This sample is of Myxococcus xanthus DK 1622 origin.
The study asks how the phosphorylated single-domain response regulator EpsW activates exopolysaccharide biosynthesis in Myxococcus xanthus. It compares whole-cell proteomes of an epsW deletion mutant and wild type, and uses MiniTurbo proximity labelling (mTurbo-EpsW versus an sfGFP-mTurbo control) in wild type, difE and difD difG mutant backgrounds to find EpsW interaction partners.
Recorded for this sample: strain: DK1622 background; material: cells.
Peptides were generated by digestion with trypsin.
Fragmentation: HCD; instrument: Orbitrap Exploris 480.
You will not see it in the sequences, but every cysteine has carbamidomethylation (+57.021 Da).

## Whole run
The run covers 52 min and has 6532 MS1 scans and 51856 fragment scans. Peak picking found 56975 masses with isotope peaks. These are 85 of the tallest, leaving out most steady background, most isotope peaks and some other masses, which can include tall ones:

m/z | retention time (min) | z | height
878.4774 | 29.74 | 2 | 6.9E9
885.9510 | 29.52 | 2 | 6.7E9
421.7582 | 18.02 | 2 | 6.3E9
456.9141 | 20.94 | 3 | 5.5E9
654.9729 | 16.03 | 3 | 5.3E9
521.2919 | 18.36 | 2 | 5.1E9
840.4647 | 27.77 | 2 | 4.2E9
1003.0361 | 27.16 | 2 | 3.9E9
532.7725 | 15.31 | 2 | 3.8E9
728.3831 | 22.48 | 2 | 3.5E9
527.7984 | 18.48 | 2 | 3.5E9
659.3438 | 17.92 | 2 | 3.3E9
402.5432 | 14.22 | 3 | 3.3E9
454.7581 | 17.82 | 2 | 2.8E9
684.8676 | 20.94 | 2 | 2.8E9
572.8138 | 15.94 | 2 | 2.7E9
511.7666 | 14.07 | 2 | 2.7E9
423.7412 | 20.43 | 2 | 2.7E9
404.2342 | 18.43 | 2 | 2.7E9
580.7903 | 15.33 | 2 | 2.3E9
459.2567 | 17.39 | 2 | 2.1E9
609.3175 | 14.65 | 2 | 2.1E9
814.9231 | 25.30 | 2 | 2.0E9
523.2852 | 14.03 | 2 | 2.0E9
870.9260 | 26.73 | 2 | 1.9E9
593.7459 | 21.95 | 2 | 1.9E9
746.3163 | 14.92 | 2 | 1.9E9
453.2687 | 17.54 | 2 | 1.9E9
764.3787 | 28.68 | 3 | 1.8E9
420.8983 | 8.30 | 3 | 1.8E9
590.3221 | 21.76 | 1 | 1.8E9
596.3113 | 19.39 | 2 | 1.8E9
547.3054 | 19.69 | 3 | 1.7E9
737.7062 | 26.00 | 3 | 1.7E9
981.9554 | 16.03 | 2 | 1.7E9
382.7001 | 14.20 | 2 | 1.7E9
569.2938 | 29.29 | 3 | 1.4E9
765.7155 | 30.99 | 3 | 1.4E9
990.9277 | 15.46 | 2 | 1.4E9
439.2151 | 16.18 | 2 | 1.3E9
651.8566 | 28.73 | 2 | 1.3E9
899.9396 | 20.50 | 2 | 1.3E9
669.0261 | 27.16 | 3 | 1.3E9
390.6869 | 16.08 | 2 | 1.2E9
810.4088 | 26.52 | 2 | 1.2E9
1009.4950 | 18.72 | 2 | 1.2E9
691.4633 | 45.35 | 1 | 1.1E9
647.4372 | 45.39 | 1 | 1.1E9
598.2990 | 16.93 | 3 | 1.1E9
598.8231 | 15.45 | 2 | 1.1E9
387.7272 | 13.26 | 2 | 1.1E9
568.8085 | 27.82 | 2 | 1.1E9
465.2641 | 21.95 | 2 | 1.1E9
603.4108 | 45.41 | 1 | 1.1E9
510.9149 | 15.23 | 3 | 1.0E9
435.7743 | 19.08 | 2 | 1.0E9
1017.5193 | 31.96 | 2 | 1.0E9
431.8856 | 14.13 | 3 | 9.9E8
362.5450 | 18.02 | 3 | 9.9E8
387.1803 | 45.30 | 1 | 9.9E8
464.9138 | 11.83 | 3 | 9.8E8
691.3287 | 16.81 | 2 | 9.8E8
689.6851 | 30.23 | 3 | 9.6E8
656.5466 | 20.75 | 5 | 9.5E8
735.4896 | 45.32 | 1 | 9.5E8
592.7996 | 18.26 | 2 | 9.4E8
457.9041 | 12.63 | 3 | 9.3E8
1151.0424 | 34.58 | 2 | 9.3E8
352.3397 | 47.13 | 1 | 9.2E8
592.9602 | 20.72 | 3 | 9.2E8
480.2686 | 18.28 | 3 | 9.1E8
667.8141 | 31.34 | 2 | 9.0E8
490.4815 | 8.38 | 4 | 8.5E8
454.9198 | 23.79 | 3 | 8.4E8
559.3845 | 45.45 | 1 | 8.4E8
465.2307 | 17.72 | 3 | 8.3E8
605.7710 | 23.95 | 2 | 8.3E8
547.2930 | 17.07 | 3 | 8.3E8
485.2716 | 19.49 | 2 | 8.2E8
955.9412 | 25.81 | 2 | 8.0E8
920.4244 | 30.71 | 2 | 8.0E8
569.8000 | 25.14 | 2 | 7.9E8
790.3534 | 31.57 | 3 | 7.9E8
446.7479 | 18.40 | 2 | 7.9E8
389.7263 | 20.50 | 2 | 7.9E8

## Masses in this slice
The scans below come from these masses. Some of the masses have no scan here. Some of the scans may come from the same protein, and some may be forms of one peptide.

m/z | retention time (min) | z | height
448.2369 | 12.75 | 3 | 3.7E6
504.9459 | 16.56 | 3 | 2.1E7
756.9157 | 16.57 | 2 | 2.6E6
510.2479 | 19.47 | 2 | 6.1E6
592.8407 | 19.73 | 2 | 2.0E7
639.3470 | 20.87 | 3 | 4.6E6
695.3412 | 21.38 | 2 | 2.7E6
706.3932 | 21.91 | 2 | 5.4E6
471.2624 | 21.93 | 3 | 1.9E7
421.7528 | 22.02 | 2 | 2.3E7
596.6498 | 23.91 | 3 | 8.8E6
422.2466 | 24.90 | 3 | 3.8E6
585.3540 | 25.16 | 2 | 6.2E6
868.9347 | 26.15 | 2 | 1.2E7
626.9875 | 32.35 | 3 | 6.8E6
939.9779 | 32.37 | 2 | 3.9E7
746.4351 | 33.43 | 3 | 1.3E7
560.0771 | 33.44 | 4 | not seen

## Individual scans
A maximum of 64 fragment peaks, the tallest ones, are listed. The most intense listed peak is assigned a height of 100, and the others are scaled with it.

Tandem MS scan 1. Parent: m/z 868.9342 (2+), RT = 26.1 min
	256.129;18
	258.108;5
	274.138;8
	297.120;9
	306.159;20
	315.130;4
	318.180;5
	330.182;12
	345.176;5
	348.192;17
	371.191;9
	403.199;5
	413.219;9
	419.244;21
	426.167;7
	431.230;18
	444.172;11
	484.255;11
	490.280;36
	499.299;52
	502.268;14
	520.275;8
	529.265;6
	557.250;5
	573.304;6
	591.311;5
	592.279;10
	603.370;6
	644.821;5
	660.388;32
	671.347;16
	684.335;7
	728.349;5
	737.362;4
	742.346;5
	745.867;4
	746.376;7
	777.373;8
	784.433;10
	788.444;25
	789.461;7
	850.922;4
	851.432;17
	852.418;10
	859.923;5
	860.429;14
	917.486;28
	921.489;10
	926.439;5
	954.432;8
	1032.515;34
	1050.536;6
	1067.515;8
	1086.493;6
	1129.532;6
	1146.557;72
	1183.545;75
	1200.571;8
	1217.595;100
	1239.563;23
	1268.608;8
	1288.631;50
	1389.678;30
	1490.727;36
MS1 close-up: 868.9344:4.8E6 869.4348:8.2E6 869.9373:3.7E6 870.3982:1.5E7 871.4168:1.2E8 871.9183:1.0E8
Sequence: FVTTAANDEQGLALMR
Match probability: 99%
Peak assignments: 306.16: y2, 419.24: y3, 490.28: y4, 603.37: y5, 660.39: y6, 788.44: y7, 917.49: y8, 1032.52: y9, 1146.56: y10, 1217.60: y11, 1288.63: y12, 644.82: y12^2, 1389.68: y13, 1490.73: y14, 745.87: y14^2, 348.19: b3, 520.28: b5, 591.31: b6, 1129.53: y10-NH3, 1200.57: y11-NH3, 330.18: b3-H2O, 431.23: b4-H2O, 502.27: b5-H2O, 573.30: b6-H2O, 859.92: precursor-H2O^2, 860.43: precursor-NH3^2, 256.13: int. TTA-H2O, 258.11: int. EQ, 274.14: int. TTA, 297.12: int. EQG-H2O, 315.13: int. EQG, 345.18: int. TTAA

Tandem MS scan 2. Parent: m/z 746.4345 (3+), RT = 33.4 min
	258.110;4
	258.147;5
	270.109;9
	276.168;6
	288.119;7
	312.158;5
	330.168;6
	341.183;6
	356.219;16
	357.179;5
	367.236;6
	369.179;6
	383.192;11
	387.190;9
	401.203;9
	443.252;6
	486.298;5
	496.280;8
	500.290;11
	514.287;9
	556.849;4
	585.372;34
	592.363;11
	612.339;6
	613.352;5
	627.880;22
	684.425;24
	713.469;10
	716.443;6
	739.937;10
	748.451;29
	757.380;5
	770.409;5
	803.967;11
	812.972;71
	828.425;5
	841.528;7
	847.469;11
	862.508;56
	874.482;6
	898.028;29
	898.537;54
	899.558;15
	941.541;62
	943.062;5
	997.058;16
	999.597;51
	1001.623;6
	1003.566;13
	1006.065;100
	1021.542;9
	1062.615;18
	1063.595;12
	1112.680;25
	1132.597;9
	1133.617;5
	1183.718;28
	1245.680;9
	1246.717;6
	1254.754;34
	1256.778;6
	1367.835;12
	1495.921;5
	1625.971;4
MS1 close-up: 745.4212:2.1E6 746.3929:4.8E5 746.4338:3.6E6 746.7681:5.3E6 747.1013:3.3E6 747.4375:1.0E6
Sequence: ILESAVEQLAAITGQKPIVTR
Match probability: 99%
Peak assignments: 276.17: y2, 585.37: y5, 713.47: y6, 841.53: y7, 999.60: y9, 1112.68: y10, 556.85: y10^2, 1183.72: y11, 592.36: y11^2, 1254.75: y12, 627.88: y12^2, 1367.84: y13, 684.43: y13^2, 748.45: y14^2, 812.97: y15^2, 862.51: y16^2, 898.03: y17^2, 941.54: y18^2, 1006.07: y19^2, 1062.62: y20^2, 356.22: b3, 443.25: b4, 514.29: b5, 613.35: b6, 739.94: y14-NH3^2, 803.97: y15-H2O^2, 997.06: y19-H2O^2, 496.28: b5-H2O, 258.11: int. EQ, 258.15: int. SAV, 270.11: int. ESA-H2O, 288.12: int. ESA, 312.16: int. LES-H2O, 330.17: int. LES, 357.18: int. VEQ, 387.19: int. ESAV, 401.20: int. LESA, 898.54: y17^2 iso1

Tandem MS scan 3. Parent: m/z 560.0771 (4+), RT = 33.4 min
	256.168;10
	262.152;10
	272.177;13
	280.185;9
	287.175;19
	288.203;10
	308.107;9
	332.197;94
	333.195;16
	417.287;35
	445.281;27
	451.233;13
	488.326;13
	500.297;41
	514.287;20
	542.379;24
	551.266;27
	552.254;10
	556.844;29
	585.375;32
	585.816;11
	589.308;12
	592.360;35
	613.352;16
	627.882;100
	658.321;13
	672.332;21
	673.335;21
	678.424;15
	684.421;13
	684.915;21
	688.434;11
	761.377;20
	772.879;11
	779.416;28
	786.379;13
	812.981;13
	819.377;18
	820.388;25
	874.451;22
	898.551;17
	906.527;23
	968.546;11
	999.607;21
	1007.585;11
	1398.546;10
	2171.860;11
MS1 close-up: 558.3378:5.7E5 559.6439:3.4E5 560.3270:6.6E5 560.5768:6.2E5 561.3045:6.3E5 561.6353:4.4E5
The same neutral mass as scan 2, in a different charge state and at about the same time. Shared peaks include scan 2's b6, y5, y9, y10^2, y11^2, y12^2, y13^2 and y15^2.
Sequence: ILESAVEQLAAITGQKPIVTR
Match probability: 99%
Peak assignments: 488.33: y4, 585.38: y5, 898.55: y8, 999.61: y9, 500.30: y9^2, 556.84: y10^2, 592.36: y11^2, 627.88: y12^2, 684.42: y13^2, 812.98: y15^2, 514.29: b5, 613.35: b6, 256.17: int. LAA

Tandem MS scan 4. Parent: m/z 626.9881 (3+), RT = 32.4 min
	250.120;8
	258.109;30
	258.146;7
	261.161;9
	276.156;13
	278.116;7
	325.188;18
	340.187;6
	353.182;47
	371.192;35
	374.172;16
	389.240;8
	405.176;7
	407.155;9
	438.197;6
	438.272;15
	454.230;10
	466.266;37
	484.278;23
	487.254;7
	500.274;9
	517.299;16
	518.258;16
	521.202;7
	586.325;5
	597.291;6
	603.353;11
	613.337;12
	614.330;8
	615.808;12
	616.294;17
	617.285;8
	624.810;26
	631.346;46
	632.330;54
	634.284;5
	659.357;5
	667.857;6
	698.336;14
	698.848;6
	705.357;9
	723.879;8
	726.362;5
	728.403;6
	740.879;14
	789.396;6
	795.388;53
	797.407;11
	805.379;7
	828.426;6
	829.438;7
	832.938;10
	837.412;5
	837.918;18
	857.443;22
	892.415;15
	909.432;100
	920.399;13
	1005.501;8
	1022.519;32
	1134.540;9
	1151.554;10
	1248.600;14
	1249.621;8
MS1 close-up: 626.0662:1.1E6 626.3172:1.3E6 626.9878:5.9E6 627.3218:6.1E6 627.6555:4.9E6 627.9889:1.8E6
Sequence: EQIIFPEINYDQIEK
Match probability: 99%
Peak assignments: 276.16: y2, 389.24: y3, 517.30: y4, 632.33: y5, 795.39: y6, 909.43: y7, 1022.52: y8, 1151.55: y9, 624.81: y10^2, 258.11: b2, 371.19: b3, 484.28: b4, 631.35: b5, 728.40: b6, 857.44: b7, 258.15: y2-H2O, 500.27: y4-NH3, 1134.54: y9-NH3, 615.81: y10-H2O^2, 616.29: y10-NH3^2, 353.18: b3-H2O, 466.27: b4-H2O, 613.34: b5-H2O, 603.35: a5, 250.12: int. NY-CO, 261.16: int. IF, 278.12: int. NY, 340.19: int. PEI, 374.17: int. FPE, 407.16: int. YDQ, 454.23: int. PEIN, 487.25: int. IFPE, 521.20: int. NYDQ

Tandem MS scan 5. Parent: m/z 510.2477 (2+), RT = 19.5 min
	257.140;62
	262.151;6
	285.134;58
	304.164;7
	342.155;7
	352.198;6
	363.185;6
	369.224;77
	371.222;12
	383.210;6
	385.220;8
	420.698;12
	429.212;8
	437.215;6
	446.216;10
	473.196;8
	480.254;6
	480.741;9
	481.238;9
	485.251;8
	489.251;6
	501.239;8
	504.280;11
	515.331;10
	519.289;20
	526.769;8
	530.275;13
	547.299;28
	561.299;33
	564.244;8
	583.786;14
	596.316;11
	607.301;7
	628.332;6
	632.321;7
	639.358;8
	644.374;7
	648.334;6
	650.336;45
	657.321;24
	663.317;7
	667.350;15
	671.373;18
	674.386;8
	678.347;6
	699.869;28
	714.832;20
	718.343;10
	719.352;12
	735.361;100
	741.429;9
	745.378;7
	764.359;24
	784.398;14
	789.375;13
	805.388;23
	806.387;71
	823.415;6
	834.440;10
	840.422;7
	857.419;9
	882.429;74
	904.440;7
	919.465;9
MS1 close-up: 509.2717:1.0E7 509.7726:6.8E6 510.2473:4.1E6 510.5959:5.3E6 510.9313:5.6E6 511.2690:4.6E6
Sequence: HFGMPFRQ
Match probability: 99%
Peak assignments: 547.30: y4, 735.36: y6, 882.43: y7, 285.13: b2, 342.16: b3, 473.20: b4, 437.22: b7^2, 530.28: y4-NH3, 257.14: a2, 501.24: precursor-H2O^2
Probably co-isolated: KLTHFDDLGSLER (3+), giving 304.16: y2, 504.28: y4, 561.30: y5, 674.39: y6, 857.42: b7, 904.44: y8

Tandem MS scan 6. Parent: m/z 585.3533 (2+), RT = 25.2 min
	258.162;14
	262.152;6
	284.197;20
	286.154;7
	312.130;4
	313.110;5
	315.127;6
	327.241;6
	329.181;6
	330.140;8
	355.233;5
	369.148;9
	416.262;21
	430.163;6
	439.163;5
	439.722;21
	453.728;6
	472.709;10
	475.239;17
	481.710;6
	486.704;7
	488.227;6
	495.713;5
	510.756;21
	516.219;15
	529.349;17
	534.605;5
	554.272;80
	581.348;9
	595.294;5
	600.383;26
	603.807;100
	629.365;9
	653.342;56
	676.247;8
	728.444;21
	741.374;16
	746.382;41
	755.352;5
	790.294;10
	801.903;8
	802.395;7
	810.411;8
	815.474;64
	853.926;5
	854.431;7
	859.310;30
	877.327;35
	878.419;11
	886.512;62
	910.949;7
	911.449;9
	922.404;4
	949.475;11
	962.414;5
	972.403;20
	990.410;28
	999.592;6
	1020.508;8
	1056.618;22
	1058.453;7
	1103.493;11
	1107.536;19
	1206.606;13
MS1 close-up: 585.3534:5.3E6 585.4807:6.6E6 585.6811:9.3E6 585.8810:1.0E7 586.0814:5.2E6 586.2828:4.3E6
Sequence: IGIASQALGIAR
Match probability: 99%
Peak assignments: 416.26: y4, 529.35: y5, 600.38: y6, 728.44: y7, 815.47: y8, 886.51: y9, 999.59: y10, 1056.62: y11, 284.20: b3, 355.23: b4, 327.24: a4, 329.18: int. GIAS

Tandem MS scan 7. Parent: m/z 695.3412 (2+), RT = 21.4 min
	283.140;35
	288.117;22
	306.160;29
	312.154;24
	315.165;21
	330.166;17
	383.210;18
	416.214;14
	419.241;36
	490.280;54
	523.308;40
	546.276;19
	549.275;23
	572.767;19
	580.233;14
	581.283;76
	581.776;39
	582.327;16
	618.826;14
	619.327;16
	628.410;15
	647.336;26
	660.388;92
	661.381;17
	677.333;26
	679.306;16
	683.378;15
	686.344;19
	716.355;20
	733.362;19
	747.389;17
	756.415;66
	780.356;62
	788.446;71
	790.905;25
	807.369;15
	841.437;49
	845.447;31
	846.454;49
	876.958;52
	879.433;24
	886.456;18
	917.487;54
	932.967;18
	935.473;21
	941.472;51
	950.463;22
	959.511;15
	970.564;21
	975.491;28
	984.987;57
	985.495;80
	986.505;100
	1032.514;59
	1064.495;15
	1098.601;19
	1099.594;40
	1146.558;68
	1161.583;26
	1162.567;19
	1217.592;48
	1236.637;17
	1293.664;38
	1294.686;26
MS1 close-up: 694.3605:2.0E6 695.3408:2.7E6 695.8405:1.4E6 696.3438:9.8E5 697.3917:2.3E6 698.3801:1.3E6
Relative to scan 1, the neutral mass is about 347.19 Da lighter. Shared peaks include scan 1's y3, y4, y6, y7, y8, y9, y10 and y11.
Sequence: TAANDEQGLALMR
Match probability: 99%
Peak assignments: 306.16: y2, 419.24: y3, 490.28: y4, 660.39: y6, 788.45: y7, 917.49: y8, 1032.51: y9, 1146.56: y10, 1217.59: y11, 686.34: precursor-H2O^2

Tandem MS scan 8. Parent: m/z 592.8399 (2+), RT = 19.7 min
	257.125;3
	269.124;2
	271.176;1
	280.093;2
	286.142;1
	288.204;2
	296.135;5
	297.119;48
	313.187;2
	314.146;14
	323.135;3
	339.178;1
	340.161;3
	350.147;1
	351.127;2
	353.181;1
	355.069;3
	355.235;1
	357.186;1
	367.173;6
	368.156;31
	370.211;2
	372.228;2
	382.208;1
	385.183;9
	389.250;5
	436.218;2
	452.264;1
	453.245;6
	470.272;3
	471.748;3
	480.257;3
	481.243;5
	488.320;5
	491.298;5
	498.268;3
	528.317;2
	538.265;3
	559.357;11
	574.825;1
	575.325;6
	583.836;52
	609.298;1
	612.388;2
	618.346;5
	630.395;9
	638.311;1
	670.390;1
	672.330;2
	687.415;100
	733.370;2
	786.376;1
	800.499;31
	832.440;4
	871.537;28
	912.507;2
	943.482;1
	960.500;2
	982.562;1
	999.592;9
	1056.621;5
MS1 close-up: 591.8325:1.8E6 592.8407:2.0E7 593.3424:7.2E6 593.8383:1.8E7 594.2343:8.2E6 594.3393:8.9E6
Sequence: QGQAIGAAVTLR
Match probability: 99%
Peak assignments: 288.20: y2, 389.25: y3, 488.32: y4, 559.36: y5, 630.40: y6, 687.42: y7, 800.50: y8, 871.54: y9, 999.59: y10, 1056.62: y11, 314.15: b3, 385.18: b4, 498.27: b5, 271.18: y2-NH3, 372.23: y3-NH3, 612.39: y6-H2O, 670.39: y7-NH3, 982.56: y10-NH3, 491.30: y10-H2O^2, 296.14: b3-H2O, 297.12: b3-NH3, 367.17: b4-H2O, 368.16: b4-NH3, 480.26: b5-H2O, 481.24: b5-NH3, 538.27: b6-NH3, 609.30: b7-NH3, 357.19: a4, 470.27: a5, 583.84: precursor-H2O^2, 257.13: int. GQA, 313.19: int. QAI, 370.21: int. GQAI
Probably co-isolated: LLQVDPSTVSK (2+), giving 355.24: b3, 618.35: y6, 733.37: y7, 832.44: y8, 960.50: y9

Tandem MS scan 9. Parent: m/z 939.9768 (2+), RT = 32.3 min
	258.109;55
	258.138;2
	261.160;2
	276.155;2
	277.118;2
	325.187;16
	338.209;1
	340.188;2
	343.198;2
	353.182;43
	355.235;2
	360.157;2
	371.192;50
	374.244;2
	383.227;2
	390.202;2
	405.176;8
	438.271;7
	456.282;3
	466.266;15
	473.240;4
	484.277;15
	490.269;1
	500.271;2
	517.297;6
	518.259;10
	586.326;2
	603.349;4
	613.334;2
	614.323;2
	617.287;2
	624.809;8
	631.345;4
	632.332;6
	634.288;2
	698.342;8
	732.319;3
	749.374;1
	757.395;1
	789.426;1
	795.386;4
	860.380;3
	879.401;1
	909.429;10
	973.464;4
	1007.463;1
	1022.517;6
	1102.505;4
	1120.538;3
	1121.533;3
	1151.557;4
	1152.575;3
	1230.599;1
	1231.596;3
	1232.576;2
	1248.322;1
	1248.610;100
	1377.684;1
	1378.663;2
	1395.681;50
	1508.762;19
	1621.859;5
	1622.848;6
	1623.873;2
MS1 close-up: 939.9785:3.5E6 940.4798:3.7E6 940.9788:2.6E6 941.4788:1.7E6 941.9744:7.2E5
The same neutral mass as scan 4, at another charge and at about the same time. Shared peaks include that scan's b5, y2, y4, y6, y7, y8, y9 and y10^2.
Sequence: EQIIFPEINYDQIEK
Match probability: 99%
Peak assignments: 276.16: y2, 517.30: y4, 795.39: y6, 909.43: y7, 1022.52: y8, 1151.56: y9, 1248.61: y10, 624.81: y10^2, 1395.68: y11, 698.34: y11^2, 1508.76: y12, 1621.86: y13, 258.11: b2, 371.19: b3, 484.28: b4, 631.35: b5, 500.27: y4-NH3, 1378.66: y11-NH3, 353.18: b3-H2O, 466.27: b4-H2O, 613.33: b5-H2O, 614.32: b5-NH3, 1230.60: b10-NH3, 343.20: a3, 456.28: a4, 603.35: a5, 261.16: int. IF, 340.19: int. PEI, 355.24: int. QII, 374.24: int. IIF, 732.32: int. PEINYD

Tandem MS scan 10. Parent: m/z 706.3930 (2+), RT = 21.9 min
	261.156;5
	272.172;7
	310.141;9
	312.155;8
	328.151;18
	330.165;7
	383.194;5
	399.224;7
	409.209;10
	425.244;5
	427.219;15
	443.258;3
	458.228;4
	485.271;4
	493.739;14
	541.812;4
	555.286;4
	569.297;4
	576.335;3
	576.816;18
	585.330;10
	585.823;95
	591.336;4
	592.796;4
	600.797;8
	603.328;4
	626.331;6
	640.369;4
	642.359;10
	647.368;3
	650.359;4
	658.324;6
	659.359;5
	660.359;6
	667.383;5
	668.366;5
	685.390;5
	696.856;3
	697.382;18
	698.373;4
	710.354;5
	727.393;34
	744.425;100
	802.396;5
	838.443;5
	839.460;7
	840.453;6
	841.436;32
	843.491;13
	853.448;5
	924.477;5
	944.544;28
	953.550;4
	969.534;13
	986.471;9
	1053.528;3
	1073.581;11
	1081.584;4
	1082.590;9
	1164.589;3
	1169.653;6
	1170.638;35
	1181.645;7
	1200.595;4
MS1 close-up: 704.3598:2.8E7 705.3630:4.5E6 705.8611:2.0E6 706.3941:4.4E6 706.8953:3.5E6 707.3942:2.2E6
Sequence: ELSLKNPMQVPR
Match probability: 99%
Peak assignments: 272.17: y2, 727.39: y6, 841.44: y7, 969.53: y8, 485.27: y8^2, 541.81: y9^2, 1169.65: y10, 585.33: y10^2, 330.17: b3, 443.26: b4, 685.39: b6, 576.82: y10-NH3^2, 312.16: b3-H2O, 425.24: b4-H2O, 667.38: b6-H2O, 668.37: b6-NH3, 697.38: precursor-H2O^2

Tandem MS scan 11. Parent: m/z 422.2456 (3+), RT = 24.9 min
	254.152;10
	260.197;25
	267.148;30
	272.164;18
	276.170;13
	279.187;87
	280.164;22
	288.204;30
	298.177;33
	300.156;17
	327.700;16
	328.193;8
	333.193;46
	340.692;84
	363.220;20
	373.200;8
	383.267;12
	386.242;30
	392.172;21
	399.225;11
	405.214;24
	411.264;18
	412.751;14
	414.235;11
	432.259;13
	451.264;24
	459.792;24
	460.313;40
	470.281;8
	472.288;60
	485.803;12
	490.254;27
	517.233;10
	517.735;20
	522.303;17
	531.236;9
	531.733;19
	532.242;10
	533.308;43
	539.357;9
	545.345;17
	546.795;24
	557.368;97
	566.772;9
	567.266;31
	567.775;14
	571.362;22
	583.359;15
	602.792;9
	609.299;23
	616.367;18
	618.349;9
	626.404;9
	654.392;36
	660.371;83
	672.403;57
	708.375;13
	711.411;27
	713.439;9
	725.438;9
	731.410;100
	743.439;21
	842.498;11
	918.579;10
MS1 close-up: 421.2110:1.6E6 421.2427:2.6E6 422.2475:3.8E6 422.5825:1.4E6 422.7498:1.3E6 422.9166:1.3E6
Sequence: FFKEGVPSLLK
Match probability: 90%
Peak assignments: 260.20: y2, 460.31: y4, 557.37: y5, 279.19: y5^2, 842.50: y8, 485.80: y9^2, 609.30: b5, 708.38: b6, 539.36: y5-H2O, 412.75: y8-H2O^2, 267.15: a2, 254.15: int. GVP, 280.16: int. PSL-H2O, 298.18: int. PSL, 405.21: int. FKE, 414.24: int. KEGV

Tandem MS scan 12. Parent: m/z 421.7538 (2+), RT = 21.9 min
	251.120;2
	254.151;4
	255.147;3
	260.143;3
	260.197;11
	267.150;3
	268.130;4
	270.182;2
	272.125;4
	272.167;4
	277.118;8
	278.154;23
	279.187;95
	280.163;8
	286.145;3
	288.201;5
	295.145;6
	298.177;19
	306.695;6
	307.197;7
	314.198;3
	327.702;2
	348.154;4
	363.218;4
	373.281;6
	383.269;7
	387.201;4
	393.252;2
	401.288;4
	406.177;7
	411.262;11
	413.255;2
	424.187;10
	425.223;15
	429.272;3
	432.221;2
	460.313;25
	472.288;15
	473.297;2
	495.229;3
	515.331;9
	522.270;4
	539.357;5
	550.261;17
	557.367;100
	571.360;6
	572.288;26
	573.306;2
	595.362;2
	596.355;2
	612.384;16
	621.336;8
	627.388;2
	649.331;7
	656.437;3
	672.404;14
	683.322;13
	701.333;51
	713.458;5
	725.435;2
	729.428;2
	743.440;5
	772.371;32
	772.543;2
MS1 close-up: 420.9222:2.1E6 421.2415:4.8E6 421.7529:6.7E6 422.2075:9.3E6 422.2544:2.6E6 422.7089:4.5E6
Compared with scan 11, the neutral mass is about 422.22 Da lighter. The peaks in common include scan 11's y2, y4, y5 and y5^2.
Sequence: EGVPSLLK
Match probability: 99%
Peak assignments: 260.20: y2, 373.28: y3, 460.31: y4, 557.37: y5, 279.19: y5^2, 656.44: y6, 713.46: y7, 539.36: y5-H2O, 270.18: y5-H2O^2, 268.13: b3-H2O, 254.15: int. GVP, 298.18: int. PSL, 411.26: int. PSLL
Probably co-isolated: ERTYVPNLLR (3+), giving 288.20: y2, 387.20: b3, 401.29: y3, 515.33: y4, 550.26: b4, 612.38: y5, 649.33: b5

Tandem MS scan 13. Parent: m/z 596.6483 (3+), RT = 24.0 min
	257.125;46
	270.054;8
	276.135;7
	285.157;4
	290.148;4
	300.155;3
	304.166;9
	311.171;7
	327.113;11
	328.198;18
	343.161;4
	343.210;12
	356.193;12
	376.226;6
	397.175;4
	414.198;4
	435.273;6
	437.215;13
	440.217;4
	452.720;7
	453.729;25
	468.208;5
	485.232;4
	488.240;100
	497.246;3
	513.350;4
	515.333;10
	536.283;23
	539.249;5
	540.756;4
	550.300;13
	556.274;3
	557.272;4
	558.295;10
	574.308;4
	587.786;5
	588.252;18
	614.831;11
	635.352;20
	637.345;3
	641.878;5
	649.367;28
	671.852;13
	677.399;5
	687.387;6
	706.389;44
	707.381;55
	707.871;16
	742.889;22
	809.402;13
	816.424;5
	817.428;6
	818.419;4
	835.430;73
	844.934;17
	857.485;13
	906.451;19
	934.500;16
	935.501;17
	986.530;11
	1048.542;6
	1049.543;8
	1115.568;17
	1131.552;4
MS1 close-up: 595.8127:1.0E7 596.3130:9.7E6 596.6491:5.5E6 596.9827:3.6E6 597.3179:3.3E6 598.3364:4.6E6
Sequence: VGFAANIEEGLESKPAR
Match probability: 99%
Peak assignments: 343.21: y3, 687.39: y6, 857.49: y8, 986.53: y9, 1115.57: y10, 558.30: y10^2, 614.83: y11^2, 671.85: y12^2, 742.89: y14^2, 816.42: y15^2, 844.93: y16^2, 304.17: b3, 257.13: int. AAN, 276.14: int. GFA, 290.15: int. FAA, 300.16: int. EGL

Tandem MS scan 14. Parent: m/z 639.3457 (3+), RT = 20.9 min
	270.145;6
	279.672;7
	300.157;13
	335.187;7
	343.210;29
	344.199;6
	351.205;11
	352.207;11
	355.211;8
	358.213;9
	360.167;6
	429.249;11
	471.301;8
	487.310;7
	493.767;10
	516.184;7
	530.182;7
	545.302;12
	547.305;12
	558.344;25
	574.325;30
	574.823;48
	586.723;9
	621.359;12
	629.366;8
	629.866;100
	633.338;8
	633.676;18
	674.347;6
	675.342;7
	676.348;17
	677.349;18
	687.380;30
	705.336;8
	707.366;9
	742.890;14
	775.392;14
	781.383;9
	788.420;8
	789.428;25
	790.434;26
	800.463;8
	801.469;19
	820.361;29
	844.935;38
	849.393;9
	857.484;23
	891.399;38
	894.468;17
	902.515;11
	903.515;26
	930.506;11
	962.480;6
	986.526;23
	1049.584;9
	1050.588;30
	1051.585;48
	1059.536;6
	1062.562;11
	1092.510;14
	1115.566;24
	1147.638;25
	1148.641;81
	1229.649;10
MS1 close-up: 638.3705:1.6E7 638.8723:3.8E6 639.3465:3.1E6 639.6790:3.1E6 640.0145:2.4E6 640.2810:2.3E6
Compared with scan 13, this peptide measures about 128.09 Da heavier. Shared peaks include scan 13's y3, y6, y8, y9, y10, y14^2 and y16^2.
Sequence: KVGFAANIEEGLESKPAR
Match probability: 99%
Peak assignments: 343.21: y3, 471.30: y4, 558.34: y5, 279.67: y5^2, 687.38: y6, 800.46: y7, 857.48: y8, 429.25: y8^2, 986.53: y9, 493.77: y9^2, 1115.57: y10, 707.37: y13^2, 742.89: y14^2, 844.94: y16^2, 894.47: y17^2, 801.47: b8, 930.51: b9, 1059.54: b10, 1229.65: b12, 335.19: y6-H2O^2, 902.52: a9, 633.34: precursor-H2O^3, 633.68: precursor-NH3^3, 300.16: int. EGL
Probably co-isolated: GGSWADCADALR (2+), giving 545.30: y5, 705.34: y6, 820.36: y7, 891.40: y8

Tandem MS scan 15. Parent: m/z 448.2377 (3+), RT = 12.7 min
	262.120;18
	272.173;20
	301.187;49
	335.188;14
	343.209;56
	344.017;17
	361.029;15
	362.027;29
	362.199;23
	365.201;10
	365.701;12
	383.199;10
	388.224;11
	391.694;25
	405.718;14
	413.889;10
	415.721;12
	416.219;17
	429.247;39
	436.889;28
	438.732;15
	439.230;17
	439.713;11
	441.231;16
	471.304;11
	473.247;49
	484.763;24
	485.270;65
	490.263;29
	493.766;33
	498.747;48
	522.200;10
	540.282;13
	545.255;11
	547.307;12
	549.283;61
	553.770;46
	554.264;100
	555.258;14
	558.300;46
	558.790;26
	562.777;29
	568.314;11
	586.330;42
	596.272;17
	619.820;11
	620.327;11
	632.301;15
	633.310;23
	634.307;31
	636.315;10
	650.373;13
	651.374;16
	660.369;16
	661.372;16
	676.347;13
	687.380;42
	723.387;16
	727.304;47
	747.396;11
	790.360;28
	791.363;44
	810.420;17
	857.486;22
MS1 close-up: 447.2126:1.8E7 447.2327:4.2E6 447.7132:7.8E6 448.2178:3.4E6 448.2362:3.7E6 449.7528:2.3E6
Relative to scan 13, this peptide measures about 445.23 Da lighter. Recurring here: that scan's y3, y6 and y8.
Sequence: NIEEGLESKPAR
Match probability: 99%
Peak assignments: 343.21: y3, 471.30: y4, 687.38: y6, 857.49: y8, 429.25: y8^2, 493.77: y9^2, 549.28: b10^2, 335.19: y6-H2O^2, 484.76: y9-H2O^2

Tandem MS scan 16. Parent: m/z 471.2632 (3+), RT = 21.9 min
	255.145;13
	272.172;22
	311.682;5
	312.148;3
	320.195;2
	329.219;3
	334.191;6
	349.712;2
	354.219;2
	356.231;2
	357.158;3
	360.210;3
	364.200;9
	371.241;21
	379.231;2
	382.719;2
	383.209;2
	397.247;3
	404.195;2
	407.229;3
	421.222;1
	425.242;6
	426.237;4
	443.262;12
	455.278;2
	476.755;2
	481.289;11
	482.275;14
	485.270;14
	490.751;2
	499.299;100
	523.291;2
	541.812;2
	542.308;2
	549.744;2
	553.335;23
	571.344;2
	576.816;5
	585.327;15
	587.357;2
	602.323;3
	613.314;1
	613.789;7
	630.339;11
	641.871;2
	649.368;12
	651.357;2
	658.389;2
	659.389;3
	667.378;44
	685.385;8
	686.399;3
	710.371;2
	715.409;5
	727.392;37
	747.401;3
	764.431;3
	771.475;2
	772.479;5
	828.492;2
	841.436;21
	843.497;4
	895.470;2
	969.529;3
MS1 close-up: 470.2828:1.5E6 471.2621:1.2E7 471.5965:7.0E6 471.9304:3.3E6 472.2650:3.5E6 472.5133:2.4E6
Same neutral mass as scan 10, at another charge and at about the same time. Recurring here: that scan's b6, y2, y6, y7, y8, y8^2, y9^2 and y10^2.
Sequence: ELSLKNPMQVPR
Match probability: 99%
Peak assignments: 272.17: y2, 371.24: y3, 499.30: y4, 630.34: y5, 727.39: y6, 364.20: y6^2, 841.44: y7, 421.22: y7^2, 969.53: y8, 485.27: y8^2, 541.81: y9^2, 585.33: y10^2, 641.87: y11^2, 571.34: b5, 685.39: b6, 255.15: y2-NH3, 481.29: y4-H2O, 482.28: y4-NH3, 613.31: y5-NH3, 710.37: y6-NH3, 476.76: y8-NH3^2, 576.82: y10-NH3^2, 425.24: b4-H2O, 553.34: b5-H2O, 667.38: b6-H2O, 334.19: b6-H2O^2, 764.43: b7-H2O, 382.72: b7-H2O^2, 383.21: b7-NH3^2, 895.47: b8-H2O, 329.22: int. SLK, 356.23: int. LKN, 357.16: int. PMQ, 443.26: int. SLKN

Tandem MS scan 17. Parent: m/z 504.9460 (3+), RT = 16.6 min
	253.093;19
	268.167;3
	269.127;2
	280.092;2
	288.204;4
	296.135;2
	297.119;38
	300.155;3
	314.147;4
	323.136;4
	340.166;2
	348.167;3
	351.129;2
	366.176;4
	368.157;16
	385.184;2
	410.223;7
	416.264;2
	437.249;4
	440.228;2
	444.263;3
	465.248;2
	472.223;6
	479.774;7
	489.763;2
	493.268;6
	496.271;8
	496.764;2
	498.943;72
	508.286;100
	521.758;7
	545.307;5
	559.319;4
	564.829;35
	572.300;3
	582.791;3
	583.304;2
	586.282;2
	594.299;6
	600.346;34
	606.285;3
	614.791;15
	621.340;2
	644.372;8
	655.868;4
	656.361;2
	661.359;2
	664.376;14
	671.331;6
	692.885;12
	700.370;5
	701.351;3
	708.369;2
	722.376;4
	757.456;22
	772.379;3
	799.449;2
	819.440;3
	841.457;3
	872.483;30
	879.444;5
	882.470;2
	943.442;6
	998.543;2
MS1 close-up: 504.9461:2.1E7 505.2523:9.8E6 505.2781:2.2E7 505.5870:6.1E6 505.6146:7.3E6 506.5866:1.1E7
Sequence: QGQAIGAAVTLRGDR
Match probability: 99%
Peak assignments: 479.77: y9^2, 508.29: y10^2, 564.83: y11^2, 600.35: y12^2, 664.38: y13^2, 692.89: y14^2, 314.15: b3, 385.18: b4, 700.37: y6-NH3, 799.45: y7-NH3, 998.54: y10-NH3, 655.87: y13-NH3^2, 296.14: b3-H2O, 297.12: b3-NH3, 368.16: b4-NH3, 498.94: precursor-H2O^3
Probably co-isolated: HDLVEQLR (2+), giving 253.09: b2, 288.20: y2, 366.18: b3, 416.26: y3, 465.25: b4, 545.31: y4, 644.37: y5, 757.46: y6, 872.48: y7

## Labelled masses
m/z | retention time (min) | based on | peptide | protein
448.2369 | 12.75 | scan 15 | NIEEGLESKPAR | rplE
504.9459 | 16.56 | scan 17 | QGQAIGAAVTLRGDR | rplE
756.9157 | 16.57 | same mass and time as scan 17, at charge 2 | QGQAIGAAVTLRGDR | rplE
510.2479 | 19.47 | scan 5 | HFGMPFRQ | rplE
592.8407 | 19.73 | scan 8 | QGQAIGAAVTLR | rplE
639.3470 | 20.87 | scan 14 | KVGFAANIEEGLESKPAR | rplE
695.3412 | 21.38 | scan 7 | TAANDEQGLALMR | rplE
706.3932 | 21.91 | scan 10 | ELSLKNPMQVPR | rplE
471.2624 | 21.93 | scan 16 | ELSLKNPMQVPR | rplE
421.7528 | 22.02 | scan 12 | EGVPSLLK | rplE
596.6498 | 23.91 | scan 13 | VGFAANIEEGLESKPAR | rplE
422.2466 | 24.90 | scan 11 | FFKEGVPSLLK | rplE
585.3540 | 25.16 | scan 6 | IGIASQALGIAR | Cyclohexane-1-carbonyl-CoA dehydrogenase (Q1D5U4)
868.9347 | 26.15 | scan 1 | FVTTAANDEQGLALMR | rplE
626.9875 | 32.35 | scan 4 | EQIIFPEINYDQIEK | rplE
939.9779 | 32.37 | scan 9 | EQIIFPEINYDQIEK | rplE
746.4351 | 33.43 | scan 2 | ILESAVEQLAAITGQKPIVTR | rplE
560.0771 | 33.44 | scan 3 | ILESAVEQLAAITGQKPIVTR | rplE

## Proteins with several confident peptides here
- Scans 1, 2, 3, 4, 5, 7, 8, 9, 10, 11, 12, 13, 14, 15, 16 and 17: 13 peptides of Large ribosomal subunit protein uL5 (rplE, A0A4Y6CCR0). These scans cover residues 24-41, 46-68, 87-107, 119-133, 172-186 and 194-217 of its 217 residues.